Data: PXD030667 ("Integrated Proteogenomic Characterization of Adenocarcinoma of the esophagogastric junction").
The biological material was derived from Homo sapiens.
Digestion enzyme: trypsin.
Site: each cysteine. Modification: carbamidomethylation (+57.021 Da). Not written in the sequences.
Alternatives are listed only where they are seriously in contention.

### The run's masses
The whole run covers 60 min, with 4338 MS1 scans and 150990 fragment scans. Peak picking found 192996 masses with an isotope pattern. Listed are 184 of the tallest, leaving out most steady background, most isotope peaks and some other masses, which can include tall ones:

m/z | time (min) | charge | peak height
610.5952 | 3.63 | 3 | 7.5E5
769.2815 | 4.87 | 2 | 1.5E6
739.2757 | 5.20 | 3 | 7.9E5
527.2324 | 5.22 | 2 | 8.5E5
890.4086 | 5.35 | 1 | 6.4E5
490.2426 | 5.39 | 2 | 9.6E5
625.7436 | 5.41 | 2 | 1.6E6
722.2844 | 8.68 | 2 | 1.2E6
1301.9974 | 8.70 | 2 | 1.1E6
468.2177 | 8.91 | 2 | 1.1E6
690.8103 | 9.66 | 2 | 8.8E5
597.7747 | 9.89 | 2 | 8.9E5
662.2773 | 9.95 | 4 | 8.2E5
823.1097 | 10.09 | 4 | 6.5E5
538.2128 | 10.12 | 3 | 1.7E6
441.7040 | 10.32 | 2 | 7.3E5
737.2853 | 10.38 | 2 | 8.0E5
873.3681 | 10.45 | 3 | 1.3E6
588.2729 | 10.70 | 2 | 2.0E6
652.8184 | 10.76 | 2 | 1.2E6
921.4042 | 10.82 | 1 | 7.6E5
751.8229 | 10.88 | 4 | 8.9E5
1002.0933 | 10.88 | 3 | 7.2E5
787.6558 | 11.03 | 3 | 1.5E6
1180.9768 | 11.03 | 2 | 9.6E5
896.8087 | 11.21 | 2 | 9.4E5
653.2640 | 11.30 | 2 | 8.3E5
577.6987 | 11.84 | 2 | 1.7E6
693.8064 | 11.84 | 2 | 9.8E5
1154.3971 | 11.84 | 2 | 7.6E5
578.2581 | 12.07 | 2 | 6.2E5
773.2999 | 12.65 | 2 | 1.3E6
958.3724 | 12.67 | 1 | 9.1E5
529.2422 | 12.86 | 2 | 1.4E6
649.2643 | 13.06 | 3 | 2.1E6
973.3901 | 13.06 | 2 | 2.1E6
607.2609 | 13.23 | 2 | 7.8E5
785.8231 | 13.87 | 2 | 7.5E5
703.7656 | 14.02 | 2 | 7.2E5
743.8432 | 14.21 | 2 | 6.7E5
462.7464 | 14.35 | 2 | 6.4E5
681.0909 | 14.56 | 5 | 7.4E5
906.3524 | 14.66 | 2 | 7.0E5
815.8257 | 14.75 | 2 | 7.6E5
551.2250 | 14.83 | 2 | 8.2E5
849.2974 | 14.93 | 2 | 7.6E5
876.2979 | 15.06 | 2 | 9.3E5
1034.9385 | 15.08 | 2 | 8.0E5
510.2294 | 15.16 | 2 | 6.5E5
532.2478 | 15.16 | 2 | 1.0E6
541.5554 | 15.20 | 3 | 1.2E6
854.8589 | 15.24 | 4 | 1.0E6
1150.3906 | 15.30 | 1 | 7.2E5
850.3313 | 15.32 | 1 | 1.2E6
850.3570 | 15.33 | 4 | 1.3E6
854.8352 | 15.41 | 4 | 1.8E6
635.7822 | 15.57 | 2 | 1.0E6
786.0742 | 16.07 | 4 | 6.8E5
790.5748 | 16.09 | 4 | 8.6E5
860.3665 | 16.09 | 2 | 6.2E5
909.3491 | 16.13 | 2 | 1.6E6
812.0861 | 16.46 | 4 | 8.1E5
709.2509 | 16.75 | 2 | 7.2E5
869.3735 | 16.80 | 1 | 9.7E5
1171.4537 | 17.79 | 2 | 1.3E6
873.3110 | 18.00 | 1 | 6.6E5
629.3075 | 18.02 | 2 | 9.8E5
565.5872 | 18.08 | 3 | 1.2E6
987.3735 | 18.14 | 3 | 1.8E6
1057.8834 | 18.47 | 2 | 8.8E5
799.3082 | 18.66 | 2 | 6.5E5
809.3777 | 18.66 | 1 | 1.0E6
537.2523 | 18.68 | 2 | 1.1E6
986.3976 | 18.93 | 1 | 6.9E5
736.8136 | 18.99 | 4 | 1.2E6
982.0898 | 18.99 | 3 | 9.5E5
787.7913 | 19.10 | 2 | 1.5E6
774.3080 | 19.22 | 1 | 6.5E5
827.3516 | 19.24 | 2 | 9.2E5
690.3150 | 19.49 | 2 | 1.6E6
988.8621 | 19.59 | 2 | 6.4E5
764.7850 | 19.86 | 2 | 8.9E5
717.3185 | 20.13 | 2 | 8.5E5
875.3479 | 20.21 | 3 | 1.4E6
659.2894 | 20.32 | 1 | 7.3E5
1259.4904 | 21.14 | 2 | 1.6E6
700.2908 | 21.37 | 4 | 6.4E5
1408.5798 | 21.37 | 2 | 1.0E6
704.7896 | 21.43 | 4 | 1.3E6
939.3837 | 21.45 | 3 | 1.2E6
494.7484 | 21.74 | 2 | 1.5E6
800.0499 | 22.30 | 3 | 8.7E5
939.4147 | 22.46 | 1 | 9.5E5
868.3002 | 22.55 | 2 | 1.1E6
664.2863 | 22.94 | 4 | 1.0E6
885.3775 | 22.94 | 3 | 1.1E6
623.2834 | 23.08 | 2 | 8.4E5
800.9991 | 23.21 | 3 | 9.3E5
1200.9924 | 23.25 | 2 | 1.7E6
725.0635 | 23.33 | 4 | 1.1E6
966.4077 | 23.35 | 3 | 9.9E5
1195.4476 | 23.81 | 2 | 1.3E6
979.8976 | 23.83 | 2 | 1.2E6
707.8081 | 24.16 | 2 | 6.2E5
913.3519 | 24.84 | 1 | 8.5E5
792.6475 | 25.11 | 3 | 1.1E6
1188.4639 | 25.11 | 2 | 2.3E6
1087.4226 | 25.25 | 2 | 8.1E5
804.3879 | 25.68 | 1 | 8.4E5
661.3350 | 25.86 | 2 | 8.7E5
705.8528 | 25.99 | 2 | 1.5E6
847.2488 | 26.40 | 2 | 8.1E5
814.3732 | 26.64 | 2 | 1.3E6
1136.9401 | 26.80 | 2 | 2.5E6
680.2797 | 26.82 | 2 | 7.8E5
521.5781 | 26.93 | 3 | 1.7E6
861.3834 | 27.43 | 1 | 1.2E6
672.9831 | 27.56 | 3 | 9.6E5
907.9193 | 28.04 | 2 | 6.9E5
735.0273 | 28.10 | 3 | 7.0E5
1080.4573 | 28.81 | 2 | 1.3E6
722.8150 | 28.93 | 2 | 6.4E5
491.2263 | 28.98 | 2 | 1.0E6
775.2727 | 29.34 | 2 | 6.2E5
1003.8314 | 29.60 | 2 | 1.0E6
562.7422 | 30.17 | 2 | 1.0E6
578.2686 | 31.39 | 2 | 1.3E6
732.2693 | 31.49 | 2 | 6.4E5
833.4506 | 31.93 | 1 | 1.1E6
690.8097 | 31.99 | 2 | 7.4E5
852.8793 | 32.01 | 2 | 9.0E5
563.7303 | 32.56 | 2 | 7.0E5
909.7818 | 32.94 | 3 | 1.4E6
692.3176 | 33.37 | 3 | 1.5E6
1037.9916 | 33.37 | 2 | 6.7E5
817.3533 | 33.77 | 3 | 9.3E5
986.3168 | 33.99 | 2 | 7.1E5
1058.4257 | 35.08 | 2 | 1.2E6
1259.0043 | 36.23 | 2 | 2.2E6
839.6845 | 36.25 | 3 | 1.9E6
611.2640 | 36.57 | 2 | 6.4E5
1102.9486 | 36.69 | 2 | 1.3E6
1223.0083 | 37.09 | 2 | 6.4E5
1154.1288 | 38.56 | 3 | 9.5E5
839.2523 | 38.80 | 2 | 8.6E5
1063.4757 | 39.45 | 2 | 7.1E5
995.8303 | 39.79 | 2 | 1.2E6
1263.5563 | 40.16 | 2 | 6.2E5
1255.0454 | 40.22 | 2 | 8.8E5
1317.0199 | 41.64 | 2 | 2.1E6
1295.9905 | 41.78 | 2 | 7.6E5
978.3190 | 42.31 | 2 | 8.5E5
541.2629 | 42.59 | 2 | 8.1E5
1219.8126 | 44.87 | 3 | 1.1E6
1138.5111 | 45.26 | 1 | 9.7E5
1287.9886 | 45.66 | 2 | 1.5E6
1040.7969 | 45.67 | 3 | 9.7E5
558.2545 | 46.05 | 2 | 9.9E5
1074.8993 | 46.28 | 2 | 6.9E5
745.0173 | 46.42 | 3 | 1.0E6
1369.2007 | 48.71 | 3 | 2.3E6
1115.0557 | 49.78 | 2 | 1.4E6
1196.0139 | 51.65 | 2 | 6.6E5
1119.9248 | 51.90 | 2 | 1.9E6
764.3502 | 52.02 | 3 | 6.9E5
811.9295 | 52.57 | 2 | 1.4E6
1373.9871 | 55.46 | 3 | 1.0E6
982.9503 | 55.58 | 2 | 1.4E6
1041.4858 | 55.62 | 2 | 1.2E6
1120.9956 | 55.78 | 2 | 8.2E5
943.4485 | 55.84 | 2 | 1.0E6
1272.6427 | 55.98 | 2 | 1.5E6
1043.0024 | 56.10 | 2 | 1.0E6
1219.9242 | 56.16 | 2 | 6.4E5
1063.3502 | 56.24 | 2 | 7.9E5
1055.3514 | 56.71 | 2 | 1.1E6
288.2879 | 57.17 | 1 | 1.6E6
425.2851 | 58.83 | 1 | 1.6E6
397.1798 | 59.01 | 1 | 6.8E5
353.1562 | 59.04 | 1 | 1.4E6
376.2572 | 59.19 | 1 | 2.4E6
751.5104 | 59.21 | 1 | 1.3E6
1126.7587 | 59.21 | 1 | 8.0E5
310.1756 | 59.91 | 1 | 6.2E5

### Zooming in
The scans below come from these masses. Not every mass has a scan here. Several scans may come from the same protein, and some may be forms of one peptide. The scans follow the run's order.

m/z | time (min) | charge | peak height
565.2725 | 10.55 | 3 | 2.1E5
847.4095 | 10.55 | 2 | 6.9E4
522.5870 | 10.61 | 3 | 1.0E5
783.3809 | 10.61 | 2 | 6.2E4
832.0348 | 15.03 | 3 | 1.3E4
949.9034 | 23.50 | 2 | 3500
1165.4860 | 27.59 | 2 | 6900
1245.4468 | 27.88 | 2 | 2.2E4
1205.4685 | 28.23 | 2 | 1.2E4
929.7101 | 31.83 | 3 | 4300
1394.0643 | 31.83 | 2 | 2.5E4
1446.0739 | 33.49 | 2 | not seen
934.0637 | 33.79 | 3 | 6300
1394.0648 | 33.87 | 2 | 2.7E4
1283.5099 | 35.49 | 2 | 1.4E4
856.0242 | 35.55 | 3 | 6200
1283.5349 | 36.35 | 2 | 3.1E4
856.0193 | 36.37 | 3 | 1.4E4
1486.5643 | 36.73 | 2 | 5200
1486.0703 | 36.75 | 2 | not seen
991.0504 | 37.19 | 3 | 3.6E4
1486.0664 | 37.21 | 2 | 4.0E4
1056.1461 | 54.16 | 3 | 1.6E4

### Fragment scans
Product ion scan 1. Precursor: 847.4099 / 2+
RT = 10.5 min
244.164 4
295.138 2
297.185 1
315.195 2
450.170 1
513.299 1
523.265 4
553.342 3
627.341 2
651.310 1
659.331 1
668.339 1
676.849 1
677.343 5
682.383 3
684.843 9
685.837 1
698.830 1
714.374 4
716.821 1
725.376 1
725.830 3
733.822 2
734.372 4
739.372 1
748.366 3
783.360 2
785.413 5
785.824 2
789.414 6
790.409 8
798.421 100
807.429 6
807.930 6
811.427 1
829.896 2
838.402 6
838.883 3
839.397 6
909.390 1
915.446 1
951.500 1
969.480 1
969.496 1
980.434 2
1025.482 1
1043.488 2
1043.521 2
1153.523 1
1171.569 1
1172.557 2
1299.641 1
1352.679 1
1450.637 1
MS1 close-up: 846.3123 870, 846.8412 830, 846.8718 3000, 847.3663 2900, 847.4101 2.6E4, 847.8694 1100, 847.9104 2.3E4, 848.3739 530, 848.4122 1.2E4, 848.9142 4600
Interpreted peaks: 244.164 (y2), 297.185 (b3-H3PO4), 315.195 (y3), 513.299 (y5), 523.265 (b4), 553.342 (b5-H3PO4), 627.341 (y7), 651.310 (b5), 676.849 (b14-H3PO4++), 682.383 (b6-H3PO4), 684.843 (y14-H3PO4++), 714.374 (y8), 716.821 (b14-H2O++), 725.376 (b15-H3PO4++), 725.830 (b14++), 733.822 (y14++), 734.372 (y15-H3PO4++), 783.360 (y15++), 785.413 (y9), 798.421 (prec-H3PO4++), 811.427 (b7-H3PO4), 838.402 (prec-H2O++), 838.883 (prec-NH3++), 909.390 (b7), 969.496 (b9-H3PO4), 980.434 (b8), 1025.482 (y11-H2O), 1043.488 (y11), 1153.523 (y12-H2O), 1171.569 (y12), 1299.641 (y13), 1352.679 (b14-H3PO4), 1450.637 (b14)
Peptide: KVS[Phospho]KQEEASGGPTAPK
Match probability: 99%
From: Vasodilator-stimulated phosphoprotein (VASP, P50552)

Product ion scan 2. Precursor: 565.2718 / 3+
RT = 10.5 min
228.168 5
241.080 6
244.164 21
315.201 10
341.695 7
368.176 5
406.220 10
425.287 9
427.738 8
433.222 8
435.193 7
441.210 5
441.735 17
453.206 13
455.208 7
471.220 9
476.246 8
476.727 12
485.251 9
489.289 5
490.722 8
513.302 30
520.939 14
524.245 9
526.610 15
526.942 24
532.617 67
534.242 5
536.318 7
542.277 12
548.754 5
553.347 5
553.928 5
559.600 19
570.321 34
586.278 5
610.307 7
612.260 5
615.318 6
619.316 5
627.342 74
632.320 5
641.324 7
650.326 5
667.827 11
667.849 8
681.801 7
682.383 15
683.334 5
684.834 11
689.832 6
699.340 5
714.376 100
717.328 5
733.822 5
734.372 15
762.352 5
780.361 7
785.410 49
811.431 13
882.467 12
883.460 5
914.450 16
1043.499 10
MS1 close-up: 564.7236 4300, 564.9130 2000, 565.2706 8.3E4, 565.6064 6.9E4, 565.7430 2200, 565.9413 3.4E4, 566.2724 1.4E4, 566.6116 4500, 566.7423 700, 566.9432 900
The same neutral mass as scan 1, at another charge and at about the same time. Recurring here: scan 1's y2, y3, y5, y7, y8, y9, y11 and y14++.
Interpreted peaks: 228.168 (b2), 244.164 (y2), 315.201 (y3), 341.695 (b6-H3PO4++), 406.220 (b7-H3PO4++), 425.287 (b4-H3PO4), 441.735 (b8-H3PO4++), 455.208 (b7++), 485.251 (b9-H3PO4++), 490.722 (b8++), 513.302 (y5), 532.617 (prec-H3PO4+++), 534.242 (b9++), 542.277 (b11-H3PO4++), 553.347 (b5-H3PO4), 559.600 (prec-NH3+++), 570.321 (y6), 586.278 (y12++), 610.307 (y7-NH3), 627.342 (y7), 641.324 (b13-H3PO4++), 650.326 (y13++), 681.801 (b13-NH3++), 682.383 (b6-H3PO4), 684.834 (y14-H3PO4++), 714.376 (y8), 733.822 (y14++), 734.372 (y15-H3PO4++), 762.352 (b6-H2O), 780.361 (b6), 785.410 (y9), 811.431 (b7-H3PO4), 882.467 (b8-H3PO4), 914.450 (y10), 1043.499 (y11)
Peptide: KVS[Phospho]KQEEASGGPTAPK
Match probability: 99%
From: Vasodilator-stimulated phosphoprotein (VASP, P50552)

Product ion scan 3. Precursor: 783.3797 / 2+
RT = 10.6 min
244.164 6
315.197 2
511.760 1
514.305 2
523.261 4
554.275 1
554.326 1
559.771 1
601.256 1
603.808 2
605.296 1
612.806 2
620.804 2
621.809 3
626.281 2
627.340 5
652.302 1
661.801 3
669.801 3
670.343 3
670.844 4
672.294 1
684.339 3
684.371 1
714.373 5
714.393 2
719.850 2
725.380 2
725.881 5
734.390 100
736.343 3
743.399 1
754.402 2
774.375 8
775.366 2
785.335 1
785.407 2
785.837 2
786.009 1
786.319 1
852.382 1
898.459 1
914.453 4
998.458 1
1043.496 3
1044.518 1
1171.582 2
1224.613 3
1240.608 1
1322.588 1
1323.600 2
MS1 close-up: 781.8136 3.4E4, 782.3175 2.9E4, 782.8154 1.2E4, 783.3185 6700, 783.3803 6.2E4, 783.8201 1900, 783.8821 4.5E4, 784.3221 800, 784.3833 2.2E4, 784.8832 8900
Relative to scan 2, this peptide measures about 128.05 Da lighter. Recurring here: scan 2's y2, y3, y7, y8, y9, y10 and y11.
Interpreted peaks: 244.164 (y2), 315.197 (y3), 627.340 (y7), 714.373 (y8), 785.407 (y9), 914.453 (y10), 1043.496 (y11)
Peptide: VS[Phospho]KQEEASGGPTAPK
Match probability: 90%
From: Vasodilator-stimulated phosphoprotein (VASP, P50552)

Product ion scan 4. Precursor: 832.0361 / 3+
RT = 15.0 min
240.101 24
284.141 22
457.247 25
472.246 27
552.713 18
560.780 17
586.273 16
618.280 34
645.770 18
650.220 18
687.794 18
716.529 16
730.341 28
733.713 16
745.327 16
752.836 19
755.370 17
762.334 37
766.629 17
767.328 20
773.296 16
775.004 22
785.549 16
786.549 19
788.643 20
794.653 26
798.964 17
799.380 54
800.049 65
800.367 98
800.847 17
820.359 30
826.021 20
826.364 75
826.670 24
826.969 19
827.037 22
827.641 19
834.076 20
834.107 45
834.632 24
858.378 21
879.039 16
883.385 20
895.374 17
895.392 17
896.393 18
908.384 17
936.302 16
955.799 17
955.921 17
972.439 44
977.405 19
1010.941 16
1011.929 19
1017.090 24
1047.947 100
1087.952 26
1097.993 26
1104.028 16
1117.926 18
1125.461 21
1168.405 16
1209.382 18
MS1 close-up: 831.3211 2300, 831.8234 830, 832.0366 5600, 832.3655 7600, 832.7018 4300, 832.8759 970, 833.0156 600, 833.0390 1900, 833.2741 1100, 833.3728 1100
Interpreted peaks: 457.247 (b5), 472.246 (y4), 560.780 (b10++), 586.273 (b6), 618.280 (b11++), 687.794 (y12++), 730.341 (y6), 752.836 (b14-H2O++), 799.380 (prec-H3PO4+++), 800.367 (y14++), 826.021 (prec-H2O+++), 826.364 (prec-NH3+++), 858.378 (y7), 895.392 (b8), 896.393 (b8 M+1), 972.439 (y8), 1010.941 (y17-NH3++), 1011.929 (b18++), 1047.947 (y18++)
Peptide: ATQVGEKT[Phospho]PKDESANQEEPEAR
Match probability: 80%
Other contenders: AT[Phospho]QVGEKTPKDESANQEEPEAR [5%]
From: Vasodilator-stimulated phosphoprotein (VASP, P50552)

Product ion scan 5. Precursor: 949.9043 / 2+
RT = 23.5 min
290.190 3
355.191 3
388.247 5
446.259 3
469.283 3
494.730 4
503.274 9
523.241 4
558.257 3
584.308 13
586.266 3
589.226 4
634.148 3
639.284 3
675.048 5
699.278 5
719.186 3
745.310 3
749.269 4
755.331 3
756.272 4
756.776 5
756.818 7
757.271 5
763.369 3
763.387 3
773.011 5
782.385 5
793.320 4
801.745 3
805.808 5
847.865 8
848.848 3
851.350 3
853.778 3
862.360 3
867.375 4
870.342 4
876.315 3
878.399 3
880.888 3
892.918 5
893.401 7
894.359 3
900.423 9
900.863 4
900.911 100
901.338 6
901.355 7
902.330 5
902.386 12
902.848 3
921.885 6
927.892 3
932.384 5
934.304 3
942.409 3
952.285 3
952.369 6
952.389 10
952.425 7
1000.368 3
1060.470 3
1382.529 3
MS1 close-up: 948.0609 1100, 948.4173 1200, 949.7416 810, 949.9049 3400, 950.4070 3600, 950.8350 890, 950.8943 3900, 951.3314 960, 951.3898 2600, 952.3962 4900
Interpreted peaks: 388.247 (y4), 469.283 (b4), 503.274 (y5), 584.308 (b5), 756.272 (b12++), 756.776 (b12++ M+1), 756.818 (b13-H3PO4++), 757.271 (b12++ M+2), 805.808 (b13++), 900.911 (prec-H3PO4++)
Peptide: RQALDS[Phospho]EEEEEDVAAK
Match probability: 75%
From: Reticulophagy regulator 2 (RETREG2, Q8NC44), if the peptide is right

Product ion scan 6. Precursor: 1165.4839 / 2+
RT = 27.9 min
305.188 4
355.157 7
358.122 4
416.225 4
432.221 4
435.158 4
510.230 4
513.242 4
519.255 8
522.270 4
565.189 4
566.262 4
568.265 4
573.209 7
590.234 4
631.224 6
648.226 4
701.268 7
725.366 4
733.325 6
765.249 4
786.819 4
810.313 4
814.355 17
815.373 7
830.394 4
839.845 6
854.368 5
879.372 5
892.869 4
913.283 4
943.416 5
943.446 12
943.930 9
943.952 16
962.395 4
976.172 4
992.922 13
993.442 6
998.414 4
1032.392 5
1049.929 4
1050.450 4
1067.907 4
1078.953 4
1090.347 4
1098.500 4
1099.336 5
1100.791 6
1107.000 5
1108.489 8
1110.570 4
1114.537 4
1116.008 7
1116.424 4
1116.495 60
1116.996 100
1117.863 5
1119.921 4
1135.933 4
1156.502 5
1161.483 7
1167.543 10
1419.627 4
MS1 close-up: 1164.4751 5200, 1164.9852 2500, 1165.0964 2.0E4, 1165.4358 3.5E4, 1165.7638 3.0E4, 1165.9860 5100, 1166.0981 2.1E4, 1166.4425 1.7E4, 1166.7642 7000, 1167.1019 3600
Interpreted peaks: 355.157 (int(PEQ)), 432.221 (y4), 519.255 (y5), 573.209 (b6), 701.268 (b7), 814.355 (b8), 830.394 (y15-H3PO4++), 879.372 (y15++), 943.446 (y17-H3PO4++), 943.952 (y17-H3PO4++ M+1), 1049.929 (y18++), 1116.495 (prec-H3PO4++), 1116.996 (prec-H3PO4++ M+1), 1156.502 (prec-H2O++), 1161.483 (y11-H3PO4)
Peptide: SSGDPEQIKEDS[Phospho]LSEESADAR
Match probability: 45%
Other contenders: SSGDPEQIKEDSLS[Phospho]EESADAR [40%]; SSGDPEQIKEDSLSEES[Phospho]ADAR [5%]
From: Serine/threonine-protein kinase RIO2 (RIOK2, Q9BVS4)

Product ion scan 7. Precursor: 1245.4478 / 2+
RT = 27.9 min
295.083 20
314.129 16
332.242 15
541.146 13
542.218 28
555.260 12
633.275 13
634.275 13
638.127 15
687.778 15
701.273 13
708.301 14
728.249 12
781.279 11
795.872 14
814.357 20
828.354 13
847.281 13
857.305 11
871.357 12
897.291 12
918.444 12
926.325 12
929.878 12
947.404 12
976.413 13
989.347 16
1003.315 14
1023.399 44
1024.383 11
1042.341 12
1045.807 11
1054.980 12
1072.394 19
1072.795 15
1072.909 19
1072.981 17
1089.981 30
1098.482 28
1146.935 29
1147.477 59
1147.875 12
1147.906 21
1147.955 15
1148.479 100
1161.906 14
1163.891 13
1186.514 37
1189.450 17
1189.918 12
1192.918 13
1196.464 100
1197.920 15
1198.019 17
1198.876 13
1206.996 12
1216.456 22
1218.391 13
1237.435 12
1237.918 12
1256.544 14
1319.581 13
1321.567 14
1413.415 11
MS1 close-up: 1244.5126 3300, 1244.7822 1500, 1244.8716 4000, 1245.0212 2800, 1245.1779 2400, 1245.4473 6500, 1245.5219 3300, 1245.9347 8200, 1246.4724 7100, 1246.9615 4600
Interpreted peaks: 701.273 (b7), 728.249 (y6), 814.357 (b8), 857.305 (y7), 926.325 (y8-H3PO4), 1023.399 (y17-H3PO4++), 1072.394 (y17++), 1186.514 (b11), 1192.918 (y20-H2O++), 1196.464 (prec-H3PO4++)
Peptide: SSGDPEQIKEDS[Phospho]LS[Phospho]EES[Phospho]ADAR
Match probability: 70%
From: Serine/threonine-protein kinase RIO2 (RIOK2, Q9BVS4), if the peptide is right

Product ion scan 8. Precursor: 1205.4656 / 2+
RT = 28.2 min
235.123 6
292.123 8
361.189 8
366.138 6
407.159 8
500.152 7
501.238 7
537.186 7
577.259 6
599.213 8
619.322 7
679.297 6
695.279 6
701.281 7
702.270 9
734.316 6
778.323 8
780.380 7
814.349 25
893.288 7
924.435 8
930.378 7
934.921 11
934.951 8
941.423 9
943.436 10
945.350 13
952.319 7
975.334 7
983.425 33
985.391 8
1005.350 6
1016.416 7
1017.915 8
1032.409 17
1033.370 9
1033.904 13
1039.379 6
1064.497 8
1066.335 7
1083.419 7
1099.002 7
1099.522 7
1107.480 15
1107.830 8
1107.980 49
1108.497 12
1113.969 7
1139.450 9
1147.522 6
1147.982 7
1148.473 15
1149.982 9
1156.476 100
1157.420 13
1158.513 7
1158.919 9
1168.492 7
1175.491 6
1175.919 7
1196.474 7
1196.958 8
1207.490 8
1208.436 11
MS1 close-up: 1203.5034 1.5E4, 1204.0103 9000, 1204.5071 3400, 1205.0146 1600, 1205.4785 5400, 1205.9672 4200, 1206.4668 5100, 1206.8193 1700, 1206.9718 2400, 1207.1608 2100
Interpreted peaks: 361.189 (y3), 501.238 (y5-H3PO4), 599.213 (y5), 701.281 (b7), 814.349 (b8), 924.435 (b9-H2O), 983.425 (y17-H3PO4++), 1032.409 (y17++), 1033.904 (b19-H3PO4++), 1156.476 (prec-H3PO4++), 1168.492 (b11-H2O), 1196.474 (prec-H2O++), 1196.958 (prec-NH3++)
Peptide: SSGDPEQIKEDS[Phospho]LSEES[Phospho]ADAR
Match probability: 45%
Other contenders: SSGDPEQIKEDSLS[Phospho]EES[Phospho]ADAR [40%]
From: Serine/threonine-protein kinase RIO2 (RIOK2, Q9BVS4)

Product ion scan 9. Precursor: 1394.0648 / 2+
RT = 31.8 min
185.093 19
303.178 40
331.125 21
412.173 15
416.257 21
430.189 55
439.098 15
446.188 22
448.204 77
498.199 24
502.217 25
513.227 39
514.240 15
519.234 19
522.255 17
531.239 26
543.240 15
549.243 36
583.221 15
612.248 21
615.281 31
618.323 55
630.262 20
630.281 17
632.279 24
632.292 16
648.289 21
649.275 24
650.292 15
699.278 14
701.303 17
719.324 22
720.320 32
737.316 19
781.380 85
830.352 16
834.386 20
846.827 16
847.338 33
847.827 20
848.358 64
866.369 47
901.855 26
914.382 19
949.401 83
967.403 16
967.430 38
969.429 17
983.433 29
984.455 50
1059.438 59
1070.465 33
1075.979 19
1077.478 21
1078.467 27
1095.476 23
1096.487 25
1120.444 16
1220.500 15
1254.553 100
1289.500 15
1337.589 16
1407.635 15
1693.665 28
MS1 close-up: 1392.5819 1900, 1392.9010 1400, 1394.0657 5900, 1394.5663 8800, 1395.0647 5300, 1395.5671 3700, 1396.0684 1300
Interpreted peaks: 185.093 (int(PS)), 303.178 (y2), 331.125 (b4-H2O), 416.257 (y3), 430.189 (b5-H2O), 446.188 (int(SETQ)), 448.204 (b5), 531.239 (b6-H2O), 549.243 (b6), 618.323 (y5), 632.292 (b7-H2O), 650.292 (b7), 719.324 (b8-H2O), 737.316 (b8), 781.380 (y6), 846.827 (y14++), 848.358 (b9-H2O), 866.369 (b9), 901.855 (y15-H2O++), 949.401 (b10-H2O), 967.430 (b10), 983.433 (y8), 1070.465 (y9), 1077.478 (b11-H2O), 1078.467 (b11-NH3), 1095.476 (b11), 1096.487 (b11 M+1), 1254.553 (y11), 1337.589 (y12-H3PO4)
Peptide: SSSSVTTSETQPCT[Phospho]PSSSDYSDLQR
Match probability: 99%
From: Vasodilator-stimulated phosphoprotein (VASP, P50552)

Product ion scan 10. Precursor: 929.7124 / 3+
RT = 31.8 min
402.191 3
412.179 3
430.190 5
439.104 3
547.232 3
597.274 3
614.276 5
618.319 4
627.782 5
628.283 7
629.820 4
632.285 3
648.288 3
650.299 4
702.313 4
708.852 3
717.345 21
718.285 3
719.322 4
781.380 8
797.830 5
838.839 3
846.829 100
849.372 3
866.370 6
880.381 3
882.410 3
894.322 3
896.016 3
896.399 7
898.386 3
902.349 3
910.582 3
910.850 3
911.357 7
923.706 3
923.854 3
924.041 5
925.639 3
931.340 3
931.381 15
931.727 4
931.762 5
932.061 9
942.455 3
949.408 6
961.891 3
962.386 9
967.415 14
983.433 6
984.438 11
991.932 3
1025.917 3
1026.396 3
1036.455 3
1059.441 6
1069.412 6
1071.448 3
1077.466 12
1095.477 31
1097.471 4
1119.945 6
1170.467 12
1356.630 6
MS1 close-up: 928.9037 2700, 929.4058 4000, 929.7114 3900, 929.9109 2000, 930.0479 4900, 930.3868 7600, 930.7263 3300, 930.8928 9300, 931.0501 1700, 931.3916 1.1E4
The same neutral mass as scan 9, at another charge and at about the same time. The peaks in common include that scan's b7, b9, b10, b11, y5, y6, y8 and y14++.
Interpreted peaks: 430.190 (b5-H2O), 439.104 (int(PCT[Phospho])), 618.319 (y5), 627.782 (y11++), 632.285 (b7-H2O), 650.299 (b7), 718.285 (y12++), 719.322 (b8-H2O), 781.380 (y6), 797.830 (y14-H3PO4++), 846.829 (y14++), 866.370 (b9), 896.399 (y7), 902.349 (y15-NH3++), 910.850 (y15++), 923.706 (prec-H2O+++), 924.041 (prec-NH3+++), 949.408 (b10-H2O), 967.415 (b10), 983.433 (y8), 1025.917 (y17++), 1069.412 (y18++), 1077.466 (b11-H2O), 1095.477 (b11), 1119.945 (y19++), 1170.467 (y20++)
Peptide: SSSSVTTSETQPCT[Phospho]PSSSDYSDLQR
Match probability: 90%
Other contenders: SSSSVTTSETQPCTPSS[Phospho]SDYSDLQR [5%]
From: Vasodilator-stimulated phosphoprotein (VASP, P50552)

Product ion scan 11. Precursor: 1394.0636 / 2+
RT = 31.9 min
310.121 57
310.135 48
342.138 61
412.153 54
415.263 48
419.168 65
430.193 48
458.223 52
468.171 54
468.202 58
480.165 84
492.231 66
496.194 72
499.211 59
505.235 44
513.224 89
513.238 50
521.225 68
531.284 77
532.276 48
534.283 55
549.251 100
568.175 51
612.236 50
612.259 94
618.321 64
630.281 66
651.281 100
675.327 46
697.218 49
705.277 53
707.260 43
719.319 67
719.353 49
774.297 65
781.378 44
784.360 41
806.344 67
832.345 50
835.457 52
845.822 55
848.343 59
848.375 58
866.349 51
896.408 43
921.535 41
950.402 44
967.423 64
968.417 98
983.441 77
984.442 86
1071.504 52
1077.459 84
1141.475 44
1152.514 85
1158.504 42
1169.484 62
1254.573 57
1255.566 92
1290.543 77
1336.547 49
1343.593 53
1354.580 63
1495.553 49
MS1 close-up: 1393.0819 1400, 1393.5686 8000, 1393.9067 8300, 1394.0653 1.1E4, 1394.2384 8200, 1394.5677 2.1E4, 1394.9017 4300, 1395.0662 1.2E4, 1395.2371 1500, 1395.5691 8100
Interpreted peaks: 430.193 (b5-H2O), 531.284 (y4), 549.251 (b6), 618.321 (y5), 719.319 (b8-H2O), 781.378 (y6), 848.375 (b9-H2O), 896.408 (y7), 967.423 (b10), 983.441 (y8), 984.442 (y8 M+1), 1077.459 (b11-H2O), 1254.573 (y11)
Peptide: SSSSVTTSETQPCT[Phospho]PSSSDYSDLQR
Match probability: 40%
Other contenders: S[Phospho]SSSVTTSETQPCTPSSSDYSDLQR [15%]; SSSSVTTS[Phospho]ETQPCTPSSSDYSDLQR [10%]; SSSSVTTSET[Phospho]QPCTPSSSDYSDLQR [5%]
From: Vasodilator-stimulated phosphoprotein (VASP, P50552), if the peptide is right

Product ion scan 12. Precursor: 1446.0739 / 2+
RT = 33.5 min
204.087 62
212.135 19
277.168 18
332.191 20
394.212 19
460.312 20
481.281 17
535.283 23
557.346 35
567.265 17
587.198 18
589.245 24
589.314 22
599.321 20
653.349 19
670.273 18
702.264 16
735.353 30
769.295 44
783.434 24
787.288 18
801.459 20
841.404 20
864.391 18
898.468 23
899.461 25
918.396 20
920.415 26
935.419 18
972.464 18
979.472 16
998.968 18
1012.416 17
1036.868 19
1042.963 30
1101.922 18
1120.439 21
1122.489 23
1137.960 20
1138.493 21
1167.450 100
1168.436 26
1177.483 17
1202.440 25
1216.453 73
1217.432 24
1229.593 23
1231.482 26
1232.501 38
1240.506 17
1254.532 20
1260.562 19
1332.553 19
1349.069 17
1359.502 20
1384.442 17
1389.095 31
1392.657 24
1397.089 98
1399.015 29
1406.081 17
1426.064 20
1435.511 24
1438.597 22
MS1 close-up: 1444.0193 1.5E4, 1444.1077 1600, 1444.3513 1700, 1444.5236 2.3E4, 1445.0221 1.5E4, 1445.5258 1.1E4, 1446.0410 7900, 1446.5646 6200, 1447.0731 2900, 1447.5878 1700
Interpreted peaks: 332.191 (b3), 557.346 (b5), 735.353 (y6), 783.434 (b7), 864.391 (y7), 898.468 (b8), 918.396 (y8-NH3), 935.419 (y8), 1167.450 (y21-H3PO4++), 1216.453 (y21++), 1231.482 (y22-H3PO4++), 1397.089 (prec-H3PO4++)
Peptide: ALFKPPEDSQDDES[Phospho]DSDAEEEQTTK
Match probability: 30%
Other contenders: ALFKPPEDSQDDESDS[Phospho]DAEEEQTTK [30%]; ALFKPPEDS[Phospho]QDDESDSDAEEEQTTK [30%]
From: THO complex subunit 5 (THOC5, Q13769)

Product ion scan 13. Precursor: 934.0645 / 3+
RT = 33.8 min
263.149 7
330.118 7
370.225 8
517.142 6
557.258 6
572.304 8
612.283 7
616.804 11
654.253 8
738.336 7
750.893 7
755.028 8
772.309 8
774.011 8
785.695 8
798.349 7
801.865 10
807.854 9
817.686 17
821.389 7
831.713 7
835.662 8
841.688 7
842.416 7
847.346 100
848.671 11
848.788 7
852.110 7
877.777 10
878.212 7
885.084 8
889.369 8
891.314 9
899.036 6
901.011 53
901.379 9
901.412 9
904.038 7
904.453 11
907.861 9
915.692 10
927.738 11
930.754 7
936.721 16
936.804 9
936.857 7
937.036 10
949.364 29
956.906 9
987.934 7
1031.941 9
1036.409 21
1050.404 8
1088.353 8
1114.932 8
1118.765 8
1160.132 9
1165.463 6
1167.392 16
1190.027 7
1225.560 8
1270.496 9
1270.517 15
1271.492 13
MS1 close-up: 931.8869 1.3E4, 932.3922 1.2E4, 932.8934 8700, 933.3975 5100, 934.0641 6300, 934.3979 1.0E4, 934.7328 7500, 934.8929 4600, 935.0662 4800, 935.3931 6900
Interpreted peaks: 572.304 (b5), 654.253 (y13++), 738.336 (b14-H2O++), 847.346 (y25+++), 889.369 (y9), 901.412 (prec-H3PO4+++), 904.453 (b9), 1114.932 (y22++), 1225.560 (b25-H3PO4++), 1270.517 (y25++)
Peptide: FLPDVSASSPEEPHSDSEGAGS[Phospho]GARPH
Match probability: 45%
Other contenders: FLPDVSASSPEEPHS[Phospho]DSEGAGSGARPH [5%]; FLPDVSASSPEEPHSDS[Phospho]EGAGSGARPH [5%]
From: Reticulophagy regulator 2 (RETREG2, Q8NC44), if the peptide is right

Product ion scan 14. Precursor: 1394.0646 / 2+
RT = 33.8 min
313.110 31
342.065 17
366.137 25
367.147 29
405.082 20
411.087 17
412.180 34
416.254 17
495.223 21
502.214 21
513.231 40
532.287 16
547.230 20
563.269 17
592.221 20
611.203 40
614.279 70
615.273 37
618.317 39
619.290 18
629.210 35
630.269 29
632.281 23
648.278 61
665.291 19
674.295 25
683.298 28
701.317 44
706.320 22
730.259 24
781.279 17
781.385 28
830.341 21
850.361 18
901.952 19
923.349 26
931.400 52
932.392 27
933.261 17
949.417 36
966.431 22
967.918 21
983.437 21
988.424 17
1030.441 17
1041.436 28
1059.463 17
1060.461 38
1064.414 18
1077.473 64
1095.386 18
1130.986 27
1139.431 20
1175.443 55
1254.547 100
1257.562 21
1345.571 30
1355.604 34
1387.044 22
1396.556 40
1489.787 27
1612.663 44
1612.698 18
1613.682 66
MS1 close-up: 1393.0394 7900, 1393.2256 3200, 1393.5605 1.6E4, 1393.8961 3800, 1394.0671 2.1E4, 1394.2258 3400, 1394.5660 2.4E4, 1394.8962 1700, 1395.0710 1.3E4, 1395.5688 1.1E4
Same precursor as scan 9, but 2 min later. A modification may sit on another residue here, which would move the fragments between the two sites. The peaks in common include that scan's y3, y5, y6, y8 and y11.
Interpreted peaks: 342.065 (b3), 411.087 (b4-H2O), 416.254 (y3), 611.203 (b6-H2O), 618.317 (y5), 629.210 (b6), 632.281 (b7-H3PO4), 730.259 (b7), 781.385 (y6), 949.417 (b10-H3PO4), 966.431 (y8-NH3), 983.437 (y8), 1077.473 (b11-H3PO4), 1175.443 (b11), 1254.547 (y11), 1355.604 (y12), 1612.698 (y14)
Peptide: S[Phospho]SSSVTTSETQPCTPSSSDYSDLQR
Match probability: 60%
Other contenders: SS[Phospho]SSVTTSETQPCTPSSSDYSDLQR [10%]; SSSS[Phospho]VTTSETQPCTPSSSDYSDLQR [10%]
From: Vasodilator-stimulated phosphoprotein (VASP, P50552)

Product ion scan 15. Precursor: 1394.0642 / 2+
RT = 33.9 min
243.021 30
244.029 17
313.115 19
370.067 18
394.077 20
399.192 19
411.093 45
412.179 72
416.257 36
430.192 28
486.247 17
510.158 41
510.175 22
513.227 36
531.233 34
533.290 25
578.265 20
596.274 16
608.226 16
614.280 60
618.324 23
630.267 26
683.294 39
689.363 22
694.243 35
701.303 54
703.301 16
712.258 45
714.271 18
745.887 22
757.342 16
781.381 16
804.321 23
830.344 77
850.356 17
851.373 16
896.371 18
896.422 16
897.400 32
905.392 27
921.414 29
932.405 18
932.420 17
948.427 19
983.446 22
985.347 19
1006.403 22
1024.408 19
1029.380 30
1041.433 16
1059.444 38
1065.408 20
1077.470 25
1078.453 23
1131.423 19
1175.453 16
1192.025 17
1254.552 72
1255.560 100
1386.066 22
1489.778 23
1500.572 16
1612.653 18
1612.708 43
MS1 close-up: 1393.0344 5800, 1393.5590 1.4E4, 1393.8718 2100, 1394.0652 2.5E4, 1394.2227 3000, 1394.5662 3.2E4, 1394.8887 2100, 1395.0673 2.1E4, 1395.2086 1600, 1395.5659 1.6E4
Interpreted peaks: 411.093 (b4-H2O), 416.257 (y3), 430.192 (b5-H3PO4), 510.158 (b5-H2O), 531.233 (b6-H3PO4), 618.324 (y5), 712.258 (b7-H2O), 781.381 (y6), 896.422 (y7), 921.414 (y16++), 983.446 (y8), 1029.380 (b10-H2O), 1077.470 (b11-H3PO4), 1175.453 (b11), 1254.552 (y11), 1255.560 (y11 M+1), 1612.653 (b15-H2O), 1612.708 (y14)
Peptide: SS[Phospho]SSVTTSETQPCTPSSSDYSDLQR
Match probability: 40%
Other contenders: S[Phospho]SSSVTTSETQPCTPSSSDYSDLQR [35%]; SSS[Phospho]SVTTSETQPCTPSSSDYSDLQR [10%]; SSSS[Phospho]VTTSETQPCTPSSSDYSDLQR [10%]
From: Vasodilator-stimulated phosphoprotein (VASP, P50552)

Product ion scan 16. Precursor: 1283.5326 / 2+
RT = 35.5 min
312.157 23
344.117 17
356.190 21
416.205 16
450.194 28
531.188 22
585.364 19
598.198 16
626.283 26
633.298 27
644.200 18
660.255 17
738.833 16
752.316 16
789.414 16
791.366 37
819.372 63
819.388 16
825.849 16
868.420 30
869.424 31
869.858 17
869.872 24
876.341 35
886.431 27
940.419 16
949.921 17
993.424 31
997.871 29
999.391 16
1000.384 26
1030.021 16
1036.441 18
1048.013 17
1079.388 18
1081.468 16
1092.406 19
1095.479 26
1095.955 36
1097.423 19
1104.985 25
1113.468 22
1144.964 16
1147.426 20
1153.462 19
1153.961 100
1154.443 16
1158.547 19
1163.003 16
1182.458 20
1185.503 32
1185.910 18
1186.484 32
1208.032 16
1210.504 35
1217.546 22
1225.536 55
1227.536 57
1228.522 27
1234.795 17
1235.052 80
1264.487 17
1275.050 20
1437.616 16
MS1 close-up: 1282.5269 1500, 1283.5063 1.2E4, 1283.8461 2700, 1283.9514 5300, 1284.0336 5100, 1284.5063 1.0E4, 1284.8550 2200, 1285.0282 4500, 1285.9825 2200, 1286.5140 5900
Interpreted peaks: 312.157 (int(PDV)), 791.366 (y9), 869.872 (y18-H3PO4++), 886.431 (b9-H3PO4), 993.424 (y11), 1081.468 (b10), 1153.462 (y23++), 1210.504 (b11), 1227.536 (y13)
Peptide: FLPDVSASS[Phospho]PEEPHSDSEGAGSGAR
Match probability: 50%
Other contenders: FLPDVSAS[Phospho]SPEEPHSDSEGAGSGAR [25%]; FLPDVS[Phospho]ASSPEEPHSDSEGAGSGAR [5%]
From: Reticulophagy regulator 2 (RETREG2, Q8NC44), if the peptide is right

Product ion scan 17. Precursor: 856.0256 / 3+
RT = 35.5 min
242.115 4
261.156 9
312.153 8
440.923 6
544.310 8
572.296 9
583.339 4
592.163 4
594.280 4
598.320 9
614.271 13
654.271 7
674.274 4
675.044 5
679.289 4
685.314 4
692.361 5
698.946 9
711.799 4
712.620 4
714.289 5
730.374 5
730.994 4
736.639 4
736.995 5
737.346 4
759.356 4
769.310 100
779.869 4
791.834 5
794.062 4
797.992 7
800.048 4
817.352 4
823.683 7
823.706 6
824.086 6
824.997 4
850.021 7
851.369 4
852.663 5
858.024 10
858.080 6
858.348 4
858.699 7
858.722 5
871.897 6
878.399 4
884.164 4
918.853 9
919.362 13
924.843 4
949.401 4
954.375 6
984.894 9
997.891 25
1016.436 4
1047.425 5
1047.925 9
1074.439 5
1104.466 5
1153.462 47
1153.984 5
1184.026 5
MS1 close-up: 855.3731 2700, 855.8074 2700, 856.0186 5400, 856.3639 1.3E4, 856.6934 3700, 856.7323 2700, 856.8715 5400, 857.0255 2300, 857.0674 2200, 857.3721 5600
Interpreted peaks: 261.156 (b2), 312.153 (int(PDV)), 614.271 (y13++), 730.374 (b7), 769.310 (y23+++), 791.834 (y16++), 850.021 (prec-H2O+++), 918.853 (y18++), 919.362 (y18++ M+1), 954.375 (y19++), 997.891 (y20++), 1047.425 (y21++), 1047.925 (y21++ M+1), 1104.466 (y23-H3PO4++), 1153.462 (y23++)
Peptide: FLPDVSASS[Phospho]PEEPHSDSEGAGSGAR
Match probability: 70%
Other contenders: FLPDVSAS[Phospho]SPEEPHSDSEGAGSGAR [15%]
From: Reticulophagy regulator 2 (RETREG2, Q8NC44)

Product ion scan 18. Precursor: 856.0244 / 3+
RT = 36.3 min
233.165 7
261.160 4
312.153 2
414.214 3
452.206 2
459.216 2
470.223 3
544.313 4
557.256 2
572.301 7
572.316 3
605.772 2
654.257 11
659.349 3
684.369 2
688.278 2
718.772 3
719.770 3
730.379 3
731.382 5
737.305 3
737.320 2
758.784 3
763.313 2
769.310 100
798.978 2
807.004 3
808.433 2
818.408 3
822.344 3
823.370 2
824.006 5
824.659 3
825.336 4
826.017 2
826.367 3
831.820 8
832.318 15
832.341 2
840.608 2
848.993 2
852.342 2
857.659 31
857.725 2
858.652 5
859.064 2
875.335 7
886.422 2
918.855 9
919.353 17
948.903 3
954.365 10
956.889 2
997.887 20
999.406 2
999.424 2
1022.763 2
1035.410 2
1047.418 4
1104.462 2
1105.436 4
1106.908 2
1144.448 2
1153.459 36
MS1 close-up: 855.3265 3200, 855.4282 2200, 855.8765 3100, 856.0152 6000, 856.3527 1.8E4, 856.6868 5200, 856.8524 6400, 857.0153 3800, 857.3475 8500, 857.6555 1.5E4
Interpreted peaks: 233.165 (a2), 261.160 (b2), 312.153 (int(PDV)), 470.223 (int(PDVSA)), 544.313 (a5), 557.256 (int(PDVSAS)), 572.301 (b5), 654.257 (y13++), 659.349 (b6), 718.772 (y14++), 730.379 (b7), 769.310 (y23+++), 807.004 (y24+++), 823.370 (prec-H3PO4+++), 831.820 (y16++), 832.318 (y16++ M+1), 875.335 (y17++), 886.422 (b9-H2O), 918.855 (y18++), 919.353 (y18++ M+1), 948.903 (y20-H3PO4++), 954.365 (y19++), 997.887 (y20++), 1047.418 (y21++), 1104.462 (y23-H3PO4++), 1144.448 (y23-H2O++), 1153.459 (y23++)
Peptide: FLPDVSASSPEEPHSDS[Phospho]EGAGSGAR
Match probability: 40%
Other contenders: FLPDVSASSPEEPHSDSEGAGS[Phospho]GAR [25%]; FLPDVSASSPEEPHS[Phospho]DSEGAGSGAR [20%]
From: Reticulophagy regulator 2 (RETREG2, Q8NC44)

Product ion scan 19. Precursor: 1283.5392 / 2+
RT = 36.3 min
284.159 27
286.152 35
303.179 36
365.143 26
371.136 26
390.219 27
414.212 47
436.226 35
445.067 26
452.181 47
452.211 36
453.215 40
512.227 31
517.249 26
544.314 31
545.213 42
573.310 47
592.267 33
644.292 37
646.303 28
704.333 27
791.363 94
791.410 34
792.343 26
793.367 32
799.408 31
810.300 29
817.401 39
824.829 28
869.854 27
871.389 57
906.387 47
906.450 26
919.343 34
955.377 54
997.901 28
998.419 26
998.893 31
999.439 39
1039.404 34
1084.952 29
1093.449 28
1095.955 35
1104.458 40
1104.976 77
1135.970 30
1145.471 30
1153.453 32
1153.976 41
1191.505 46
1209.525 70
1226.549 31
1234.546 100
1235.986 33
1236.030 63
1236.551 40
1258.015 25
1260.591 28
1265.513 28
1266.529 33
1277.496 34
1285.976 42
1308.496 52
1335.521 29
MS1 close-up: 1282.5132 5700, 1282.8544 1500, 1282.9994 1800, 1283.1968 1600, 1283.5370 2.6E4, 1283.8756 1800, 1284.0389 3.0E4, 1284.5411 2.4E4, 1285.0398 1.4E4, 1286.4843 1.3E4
Interpreted peaks: 286.152 (y3-NH3), 303.179 (y3), 704.333 (y8), 791.363 (y9), 799.408 (b8-H2O), 817.401 (b8), 869.854 (y18-H3PO4++), 906.387 (y10), 997.901 (y20++), 998.419 (y21-H3PO4++), 1104.458 (y23-H3PO4++), 1153.453 (y23++), 1209.525 (y13-H3PO4), 1234.546 (prec-H3PO4++)
Peptide: FLPDVSASSPEEPHS[Phospho]DSEGAGSGAR
Match probability: 90%
From: Reticulophagy regulator 2 (RETREG2, Q8NC44)

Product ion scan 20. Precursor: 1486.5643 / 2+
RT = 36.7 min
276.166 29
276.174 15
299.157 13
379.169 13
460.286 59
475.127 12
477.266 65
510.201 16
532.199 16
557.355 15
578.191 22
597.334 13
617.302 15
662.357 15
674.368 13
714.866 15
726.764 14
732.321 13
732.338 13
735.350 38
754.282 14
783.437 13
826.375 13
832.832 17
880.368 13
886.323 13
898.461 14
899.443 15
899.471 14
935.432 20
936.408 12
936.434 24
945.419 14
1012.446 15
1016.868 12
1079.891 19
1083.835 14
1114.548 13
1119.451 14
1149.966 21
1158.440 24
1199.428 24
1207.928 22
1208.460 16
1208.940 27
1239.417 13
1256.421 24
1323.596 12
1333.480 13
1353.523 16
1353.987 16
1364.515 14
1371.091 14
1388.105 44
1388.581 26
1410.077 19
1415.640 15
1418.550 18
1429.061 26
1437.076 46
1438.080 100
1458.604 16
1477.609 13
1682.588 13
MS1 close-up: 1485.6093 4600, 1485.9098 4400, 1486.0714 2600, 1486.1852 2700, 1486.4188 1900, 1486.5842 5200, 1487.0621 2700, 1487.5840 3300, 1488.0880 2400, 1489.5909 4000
Interpreted peaks: 460.286 (b4), 477.266 (y4), 735.350 (y6), 783.437 (b7), 898.461 (b8), 899.471 (b8 M+1), 935.432 (y8), 936.434 (y8 M+1), 1199.428 (y10-H2O), 1239.417 (b21-NH3++), 1256.421 (y21++), 1353.987 (b23-NH3++), 1437.076 (prec-H3PO4++)
Peptide: ALFKPPEDSQDDES[Phospho]DS[Phospho]DAEEEQTTK picked at isotope +1
Match probability: 40%
Other contenders: ALFKPPEDS[Phospho]QDDES[Phospho]DSDAEEEQTTK picked at isotope +1 [15%]; ALFKPPEDS[Phospho]QDDESDS[Phospho]DAEEEQTTK picked at isotope +1 [10%]
From: THO complex subunit 5 (THOC5, Q13769), if the peptide is right

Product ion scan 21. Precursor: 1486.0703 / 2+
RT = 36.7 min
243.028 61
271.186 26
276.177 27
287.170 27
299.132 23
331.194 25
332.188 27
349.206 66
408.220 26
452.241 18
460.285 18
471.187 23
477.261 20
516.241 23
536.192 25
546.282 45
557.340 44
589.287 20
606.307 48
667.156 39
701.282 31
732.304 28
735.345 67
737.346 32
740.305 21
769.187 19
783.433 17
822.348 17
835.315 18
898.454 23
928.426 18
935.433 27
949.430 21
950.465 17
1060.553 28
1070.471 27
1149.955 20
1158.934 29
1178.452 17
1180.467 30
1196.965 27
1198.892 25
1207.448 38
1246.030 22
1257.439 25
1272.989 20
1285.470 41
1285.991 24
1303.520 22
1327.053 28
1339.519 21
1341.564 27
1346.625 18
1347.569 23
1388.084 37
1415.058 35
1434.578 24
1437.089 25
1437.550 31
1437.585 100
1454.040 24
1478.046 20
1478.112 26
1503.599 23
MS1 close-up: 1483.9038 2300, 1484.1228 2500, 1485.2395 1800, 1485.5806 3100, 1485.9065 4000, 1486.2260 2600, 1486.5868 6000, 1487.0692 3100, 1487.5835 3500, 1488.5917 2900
Interpreted peaks: 331.194 (y3-H2O), 332.188 (b3), 349.206 (y3), 460.285 (b4), 477.261 (y4), 557.340 (b5), 589.287 (y5-NH3), 606.307 (y5), 735.345 (y6), 783.433 (b7), 898.454 (b8), 935.433 (y8), 1198.892 (y20-H2O++), 1207.448 (y21-H3PO4++), 1437.089 (prec-H3PO4++)
Peptide: ALFKPPEDSQDDES[Phospho]DS[Phospho]DAEEEQTTK
Match probability: 55%
Other contenders: ALFKPPEDS[Phospho]QDDES[Phospho]DSDAEEEQTTK [20%]; ALFKPPEDS[Phospho]QDDESDS[Phospho]DAEEEQTTK [15%]
From: THO complex subunit 5 (THOC5, Q13769)

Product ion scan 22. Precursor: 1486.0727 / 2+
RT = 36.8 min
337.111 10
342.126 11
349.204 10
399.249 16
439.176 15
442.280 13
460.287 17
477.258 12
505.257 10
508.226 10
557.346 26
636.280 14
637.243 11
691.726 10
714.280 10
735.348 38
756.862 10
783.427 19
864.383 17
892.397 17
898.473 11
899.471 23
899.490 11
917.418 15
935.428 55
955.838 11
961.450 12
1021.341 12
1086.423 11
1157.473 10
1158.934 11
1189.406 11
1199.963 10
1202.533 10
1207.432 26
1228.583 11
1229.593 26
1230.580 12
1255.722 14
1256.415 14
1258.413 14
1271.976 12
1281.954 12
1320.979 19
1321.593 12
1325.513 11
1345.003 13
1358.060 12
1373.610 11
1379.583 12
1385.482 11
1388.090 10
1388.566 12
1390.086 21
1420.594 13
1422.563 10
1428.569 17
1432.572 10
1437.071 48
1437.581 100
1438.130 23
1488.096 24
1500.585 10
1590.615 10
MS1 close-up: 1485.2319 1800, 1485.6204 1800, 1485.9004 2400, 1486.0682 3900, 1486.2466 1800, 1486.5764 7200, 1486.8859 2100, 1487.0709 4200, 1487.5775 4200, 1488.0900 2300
Interpreted peaks: 342.126 (int(PED)), 349.204 (y3), 439.176 (int(PPED)), 442.280 (b4-H2O), 460.287 (b4), 477.258 (y4), 557.346 (b5), 735.348 (y6), 783.427 (b7), 864.383 (y7), 898.473 (b8), 917.418 (y8-H2O), 935.428 (y8), 1158.934 (y20-H3PO4++), 1207.432 (y21-H3PO4++), 1228.583 (b11), 1256.415 (y21++), 1345.003 (y23-H3PO4++), 1385.482 (y23-NH3++), 1437.071 (prec-H3PO4++), 1437.581 (prec-H3PO4++ M+1)
Peptide: ALFKPPEDSQDDES[Phospho]DS[Phospho]DAEEEQTTK
Match probability: 85%
From: THO complex subunit 5 (THOC5, Q13769)

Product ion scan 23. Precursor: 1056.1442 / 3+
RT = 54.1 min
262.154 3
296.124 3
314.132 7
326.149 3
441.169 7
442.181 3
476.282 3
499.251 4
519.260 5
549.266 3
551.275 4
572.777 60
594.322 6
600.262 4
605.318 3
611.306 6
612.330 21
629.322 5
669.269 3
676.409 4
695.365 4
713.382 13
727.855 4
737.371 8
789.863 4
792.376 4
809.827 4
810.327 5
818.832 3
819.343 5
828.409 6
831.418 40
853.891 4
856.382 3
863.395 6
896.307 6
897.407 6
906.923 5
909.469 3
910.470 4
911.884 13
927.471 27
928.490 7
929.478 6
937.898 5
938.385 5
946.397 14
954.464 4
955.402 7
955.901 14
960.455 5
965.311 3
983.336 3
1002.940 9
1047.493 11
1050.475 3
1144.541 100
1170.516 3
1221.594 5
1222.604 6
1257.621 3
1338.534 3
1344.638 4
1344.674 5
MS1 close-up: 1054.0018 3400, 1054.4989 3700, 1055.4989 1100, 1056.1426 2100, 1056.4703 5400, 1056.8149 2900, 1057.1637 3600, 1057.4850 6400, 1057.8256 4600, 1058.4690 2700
Interpreted peaks: 262.154 (y2), 296.124 (int(PSE-H2O)), 314.132 (int(PSE)), 476.282 (y4), 499.251 (b5), 572.777 (y10++), 594.322 (b6-H2O), 605.318 (y5), 612.330 (b6), 629.322 (y11++), 669.269 (int(PSEPEE)), 695.365 (b7-H2O), 713.382 (b7), 727.855 (y13-H2O++), 792.376 (y14-NH3++), 828.409 (b8), 831.418 (y7), 909.469 (b9-H2O), 910.470 (b9-NH3), 927.471 (b9), 960.455 (y8), 1047.493 (y9), 1050.475 (prec-NH3+++), 1144.541 (y10), 1257.621 (y11), 1338.534 (b12), 1344.674 (y12)
Peptide: ATTPQLTDVS[Phospho]EDLDQQSLPSEPEETLSR
Match probability: 90%
Other contenders: ATTPQLTDVSEDLDQQS[Phospho]LPSEPEETLSR [5%]
From: Reticulophagy regulator 2 (RETREG2, Q8NC44)

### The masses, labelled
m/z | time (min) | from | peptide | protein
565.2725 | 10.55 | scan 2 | KVS[Phospho]KQEEASGGPTAPK | VASP
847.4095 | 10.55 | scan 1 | KVS[Phospho]KQEEASGGPTAPK | VASP
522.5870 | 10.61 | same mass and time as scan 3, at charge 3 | VS[Phospho]KQEEASGGPTAPK | VASP
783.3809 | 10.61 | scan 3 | VS[Phospho]KQEEASGGPTAPK | VASP
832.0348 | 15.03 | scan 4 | ATQVGEKT[Phospho]PKDESANQEEPEAR (site uncertain) | VASP
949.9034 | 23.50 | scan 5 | RQALDS[Phospho]EEEEEDVAAK (uncertain) | RETREG2, if the peptide is right
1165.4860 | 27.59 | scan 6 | SSGDPEQIKEDS[Phospho]LSEESADAR (site uncertain) | RIOK2
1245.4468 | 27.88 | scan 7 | SSGDPEQIKEDS[Phospho]LS[Phospho]EES[Phospho]ADAR (uncertain) | RIOK2, if the peptide is right
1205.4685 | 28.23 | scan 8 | SSGDPEQIKEDS[Phospho]LSEES[Phospho]ADAR (site uncertain) | RIOK2
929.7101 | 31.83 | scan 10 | SSSSVTTSETQPCT[Phospho]PSSSDYSDLQR (site uncertain) | VASP
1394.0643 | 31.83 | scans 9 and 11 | SSSSVTTSETQPCT[Phospho]PSSSDYSDLQR | VASP
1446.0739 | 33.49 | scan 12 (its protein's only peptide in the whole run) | ALFKPPEDSQDDES[Phospho]DSDAEEEQTTK (site uncertain) | THOC5 (rests on one peptide)
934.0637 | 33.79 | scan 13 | FLPDVSASSPEEPHSDSEGAGS[Phospho]GARPH (only a guess) | RETREG2, if the peptide is right
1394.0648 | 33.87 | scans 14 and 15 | S[Phospho]SSSVTTSETQPCTPSSSDYSDLQR (site uncertain) | VASP
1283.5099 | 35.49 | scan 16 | FLPDVSASS[Phospho]PEEPHSDSEGAGSGAR (uncertain) | RETREG2, if the peptide is right
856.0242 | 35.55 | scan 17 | FLPDVSASS[Phospho]PEEPHSDSEGAGSGAR (site uncertain) | RETREG2
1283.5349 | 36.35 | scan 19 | FLPDVSASSPEEPHS[Phospho]DSEGAGSGAR | RETREG2
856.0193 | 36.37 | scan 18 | FLPDVSASSPEEPHSDS[Phospho]EGAGSGAR (site uncertain) | RETREG2
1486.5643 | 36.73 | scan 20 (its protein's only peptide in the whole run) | ALFKPPEDSQDDES[Phospho]DS[Phospho]DAEEEQTTK picked at isotope +1 (only a guess) | THOC5, if the peptide is right (rests on one peptide)
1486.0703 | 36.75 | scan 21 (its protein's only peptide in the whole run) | ALFKPPEDSQDDES[Phospho]DS[Phospho]DAEEEQTTK (site uncertain) | THOC5 (rests on one peptide)
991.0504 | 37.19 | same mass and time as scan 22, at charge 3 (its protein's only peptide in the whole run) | ALFKPPEDSQDDES[Phospho]DS[Phospho]DAEEEQTTK | THOC5 (rests on one peptide)
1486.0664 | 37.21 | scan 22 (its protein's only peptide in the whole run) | ALFKPPEDSQDDES[Phospho]DS[Phospho]DAEEEQTTK | THOC5 (rests on one peptide)
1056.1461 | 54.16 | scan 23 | ATTPQLTDVS[Phospho]EDLDQQSLPSEPEETLSR (site uncertain) | RETREG2

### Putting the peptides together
- Scans 1, 2, 3, 4, 9, 10, 14 and 15: 4 peptides of Vasodilator-stimulated phosphoprotein (VASP, P50552). These scans cover residues 237-252, 277-298 and 322-346 of its 380 residues. Scan 11 may belong here too.
- Scans 17, 18, 19 and 23: 2 peptides of Reticulophagy regulator 2 (RETREG2, Q8NC44). These scans cover residues 124-148 and 328-355 of its 543 residues. Scans 5, 13 and 16 may belong here too.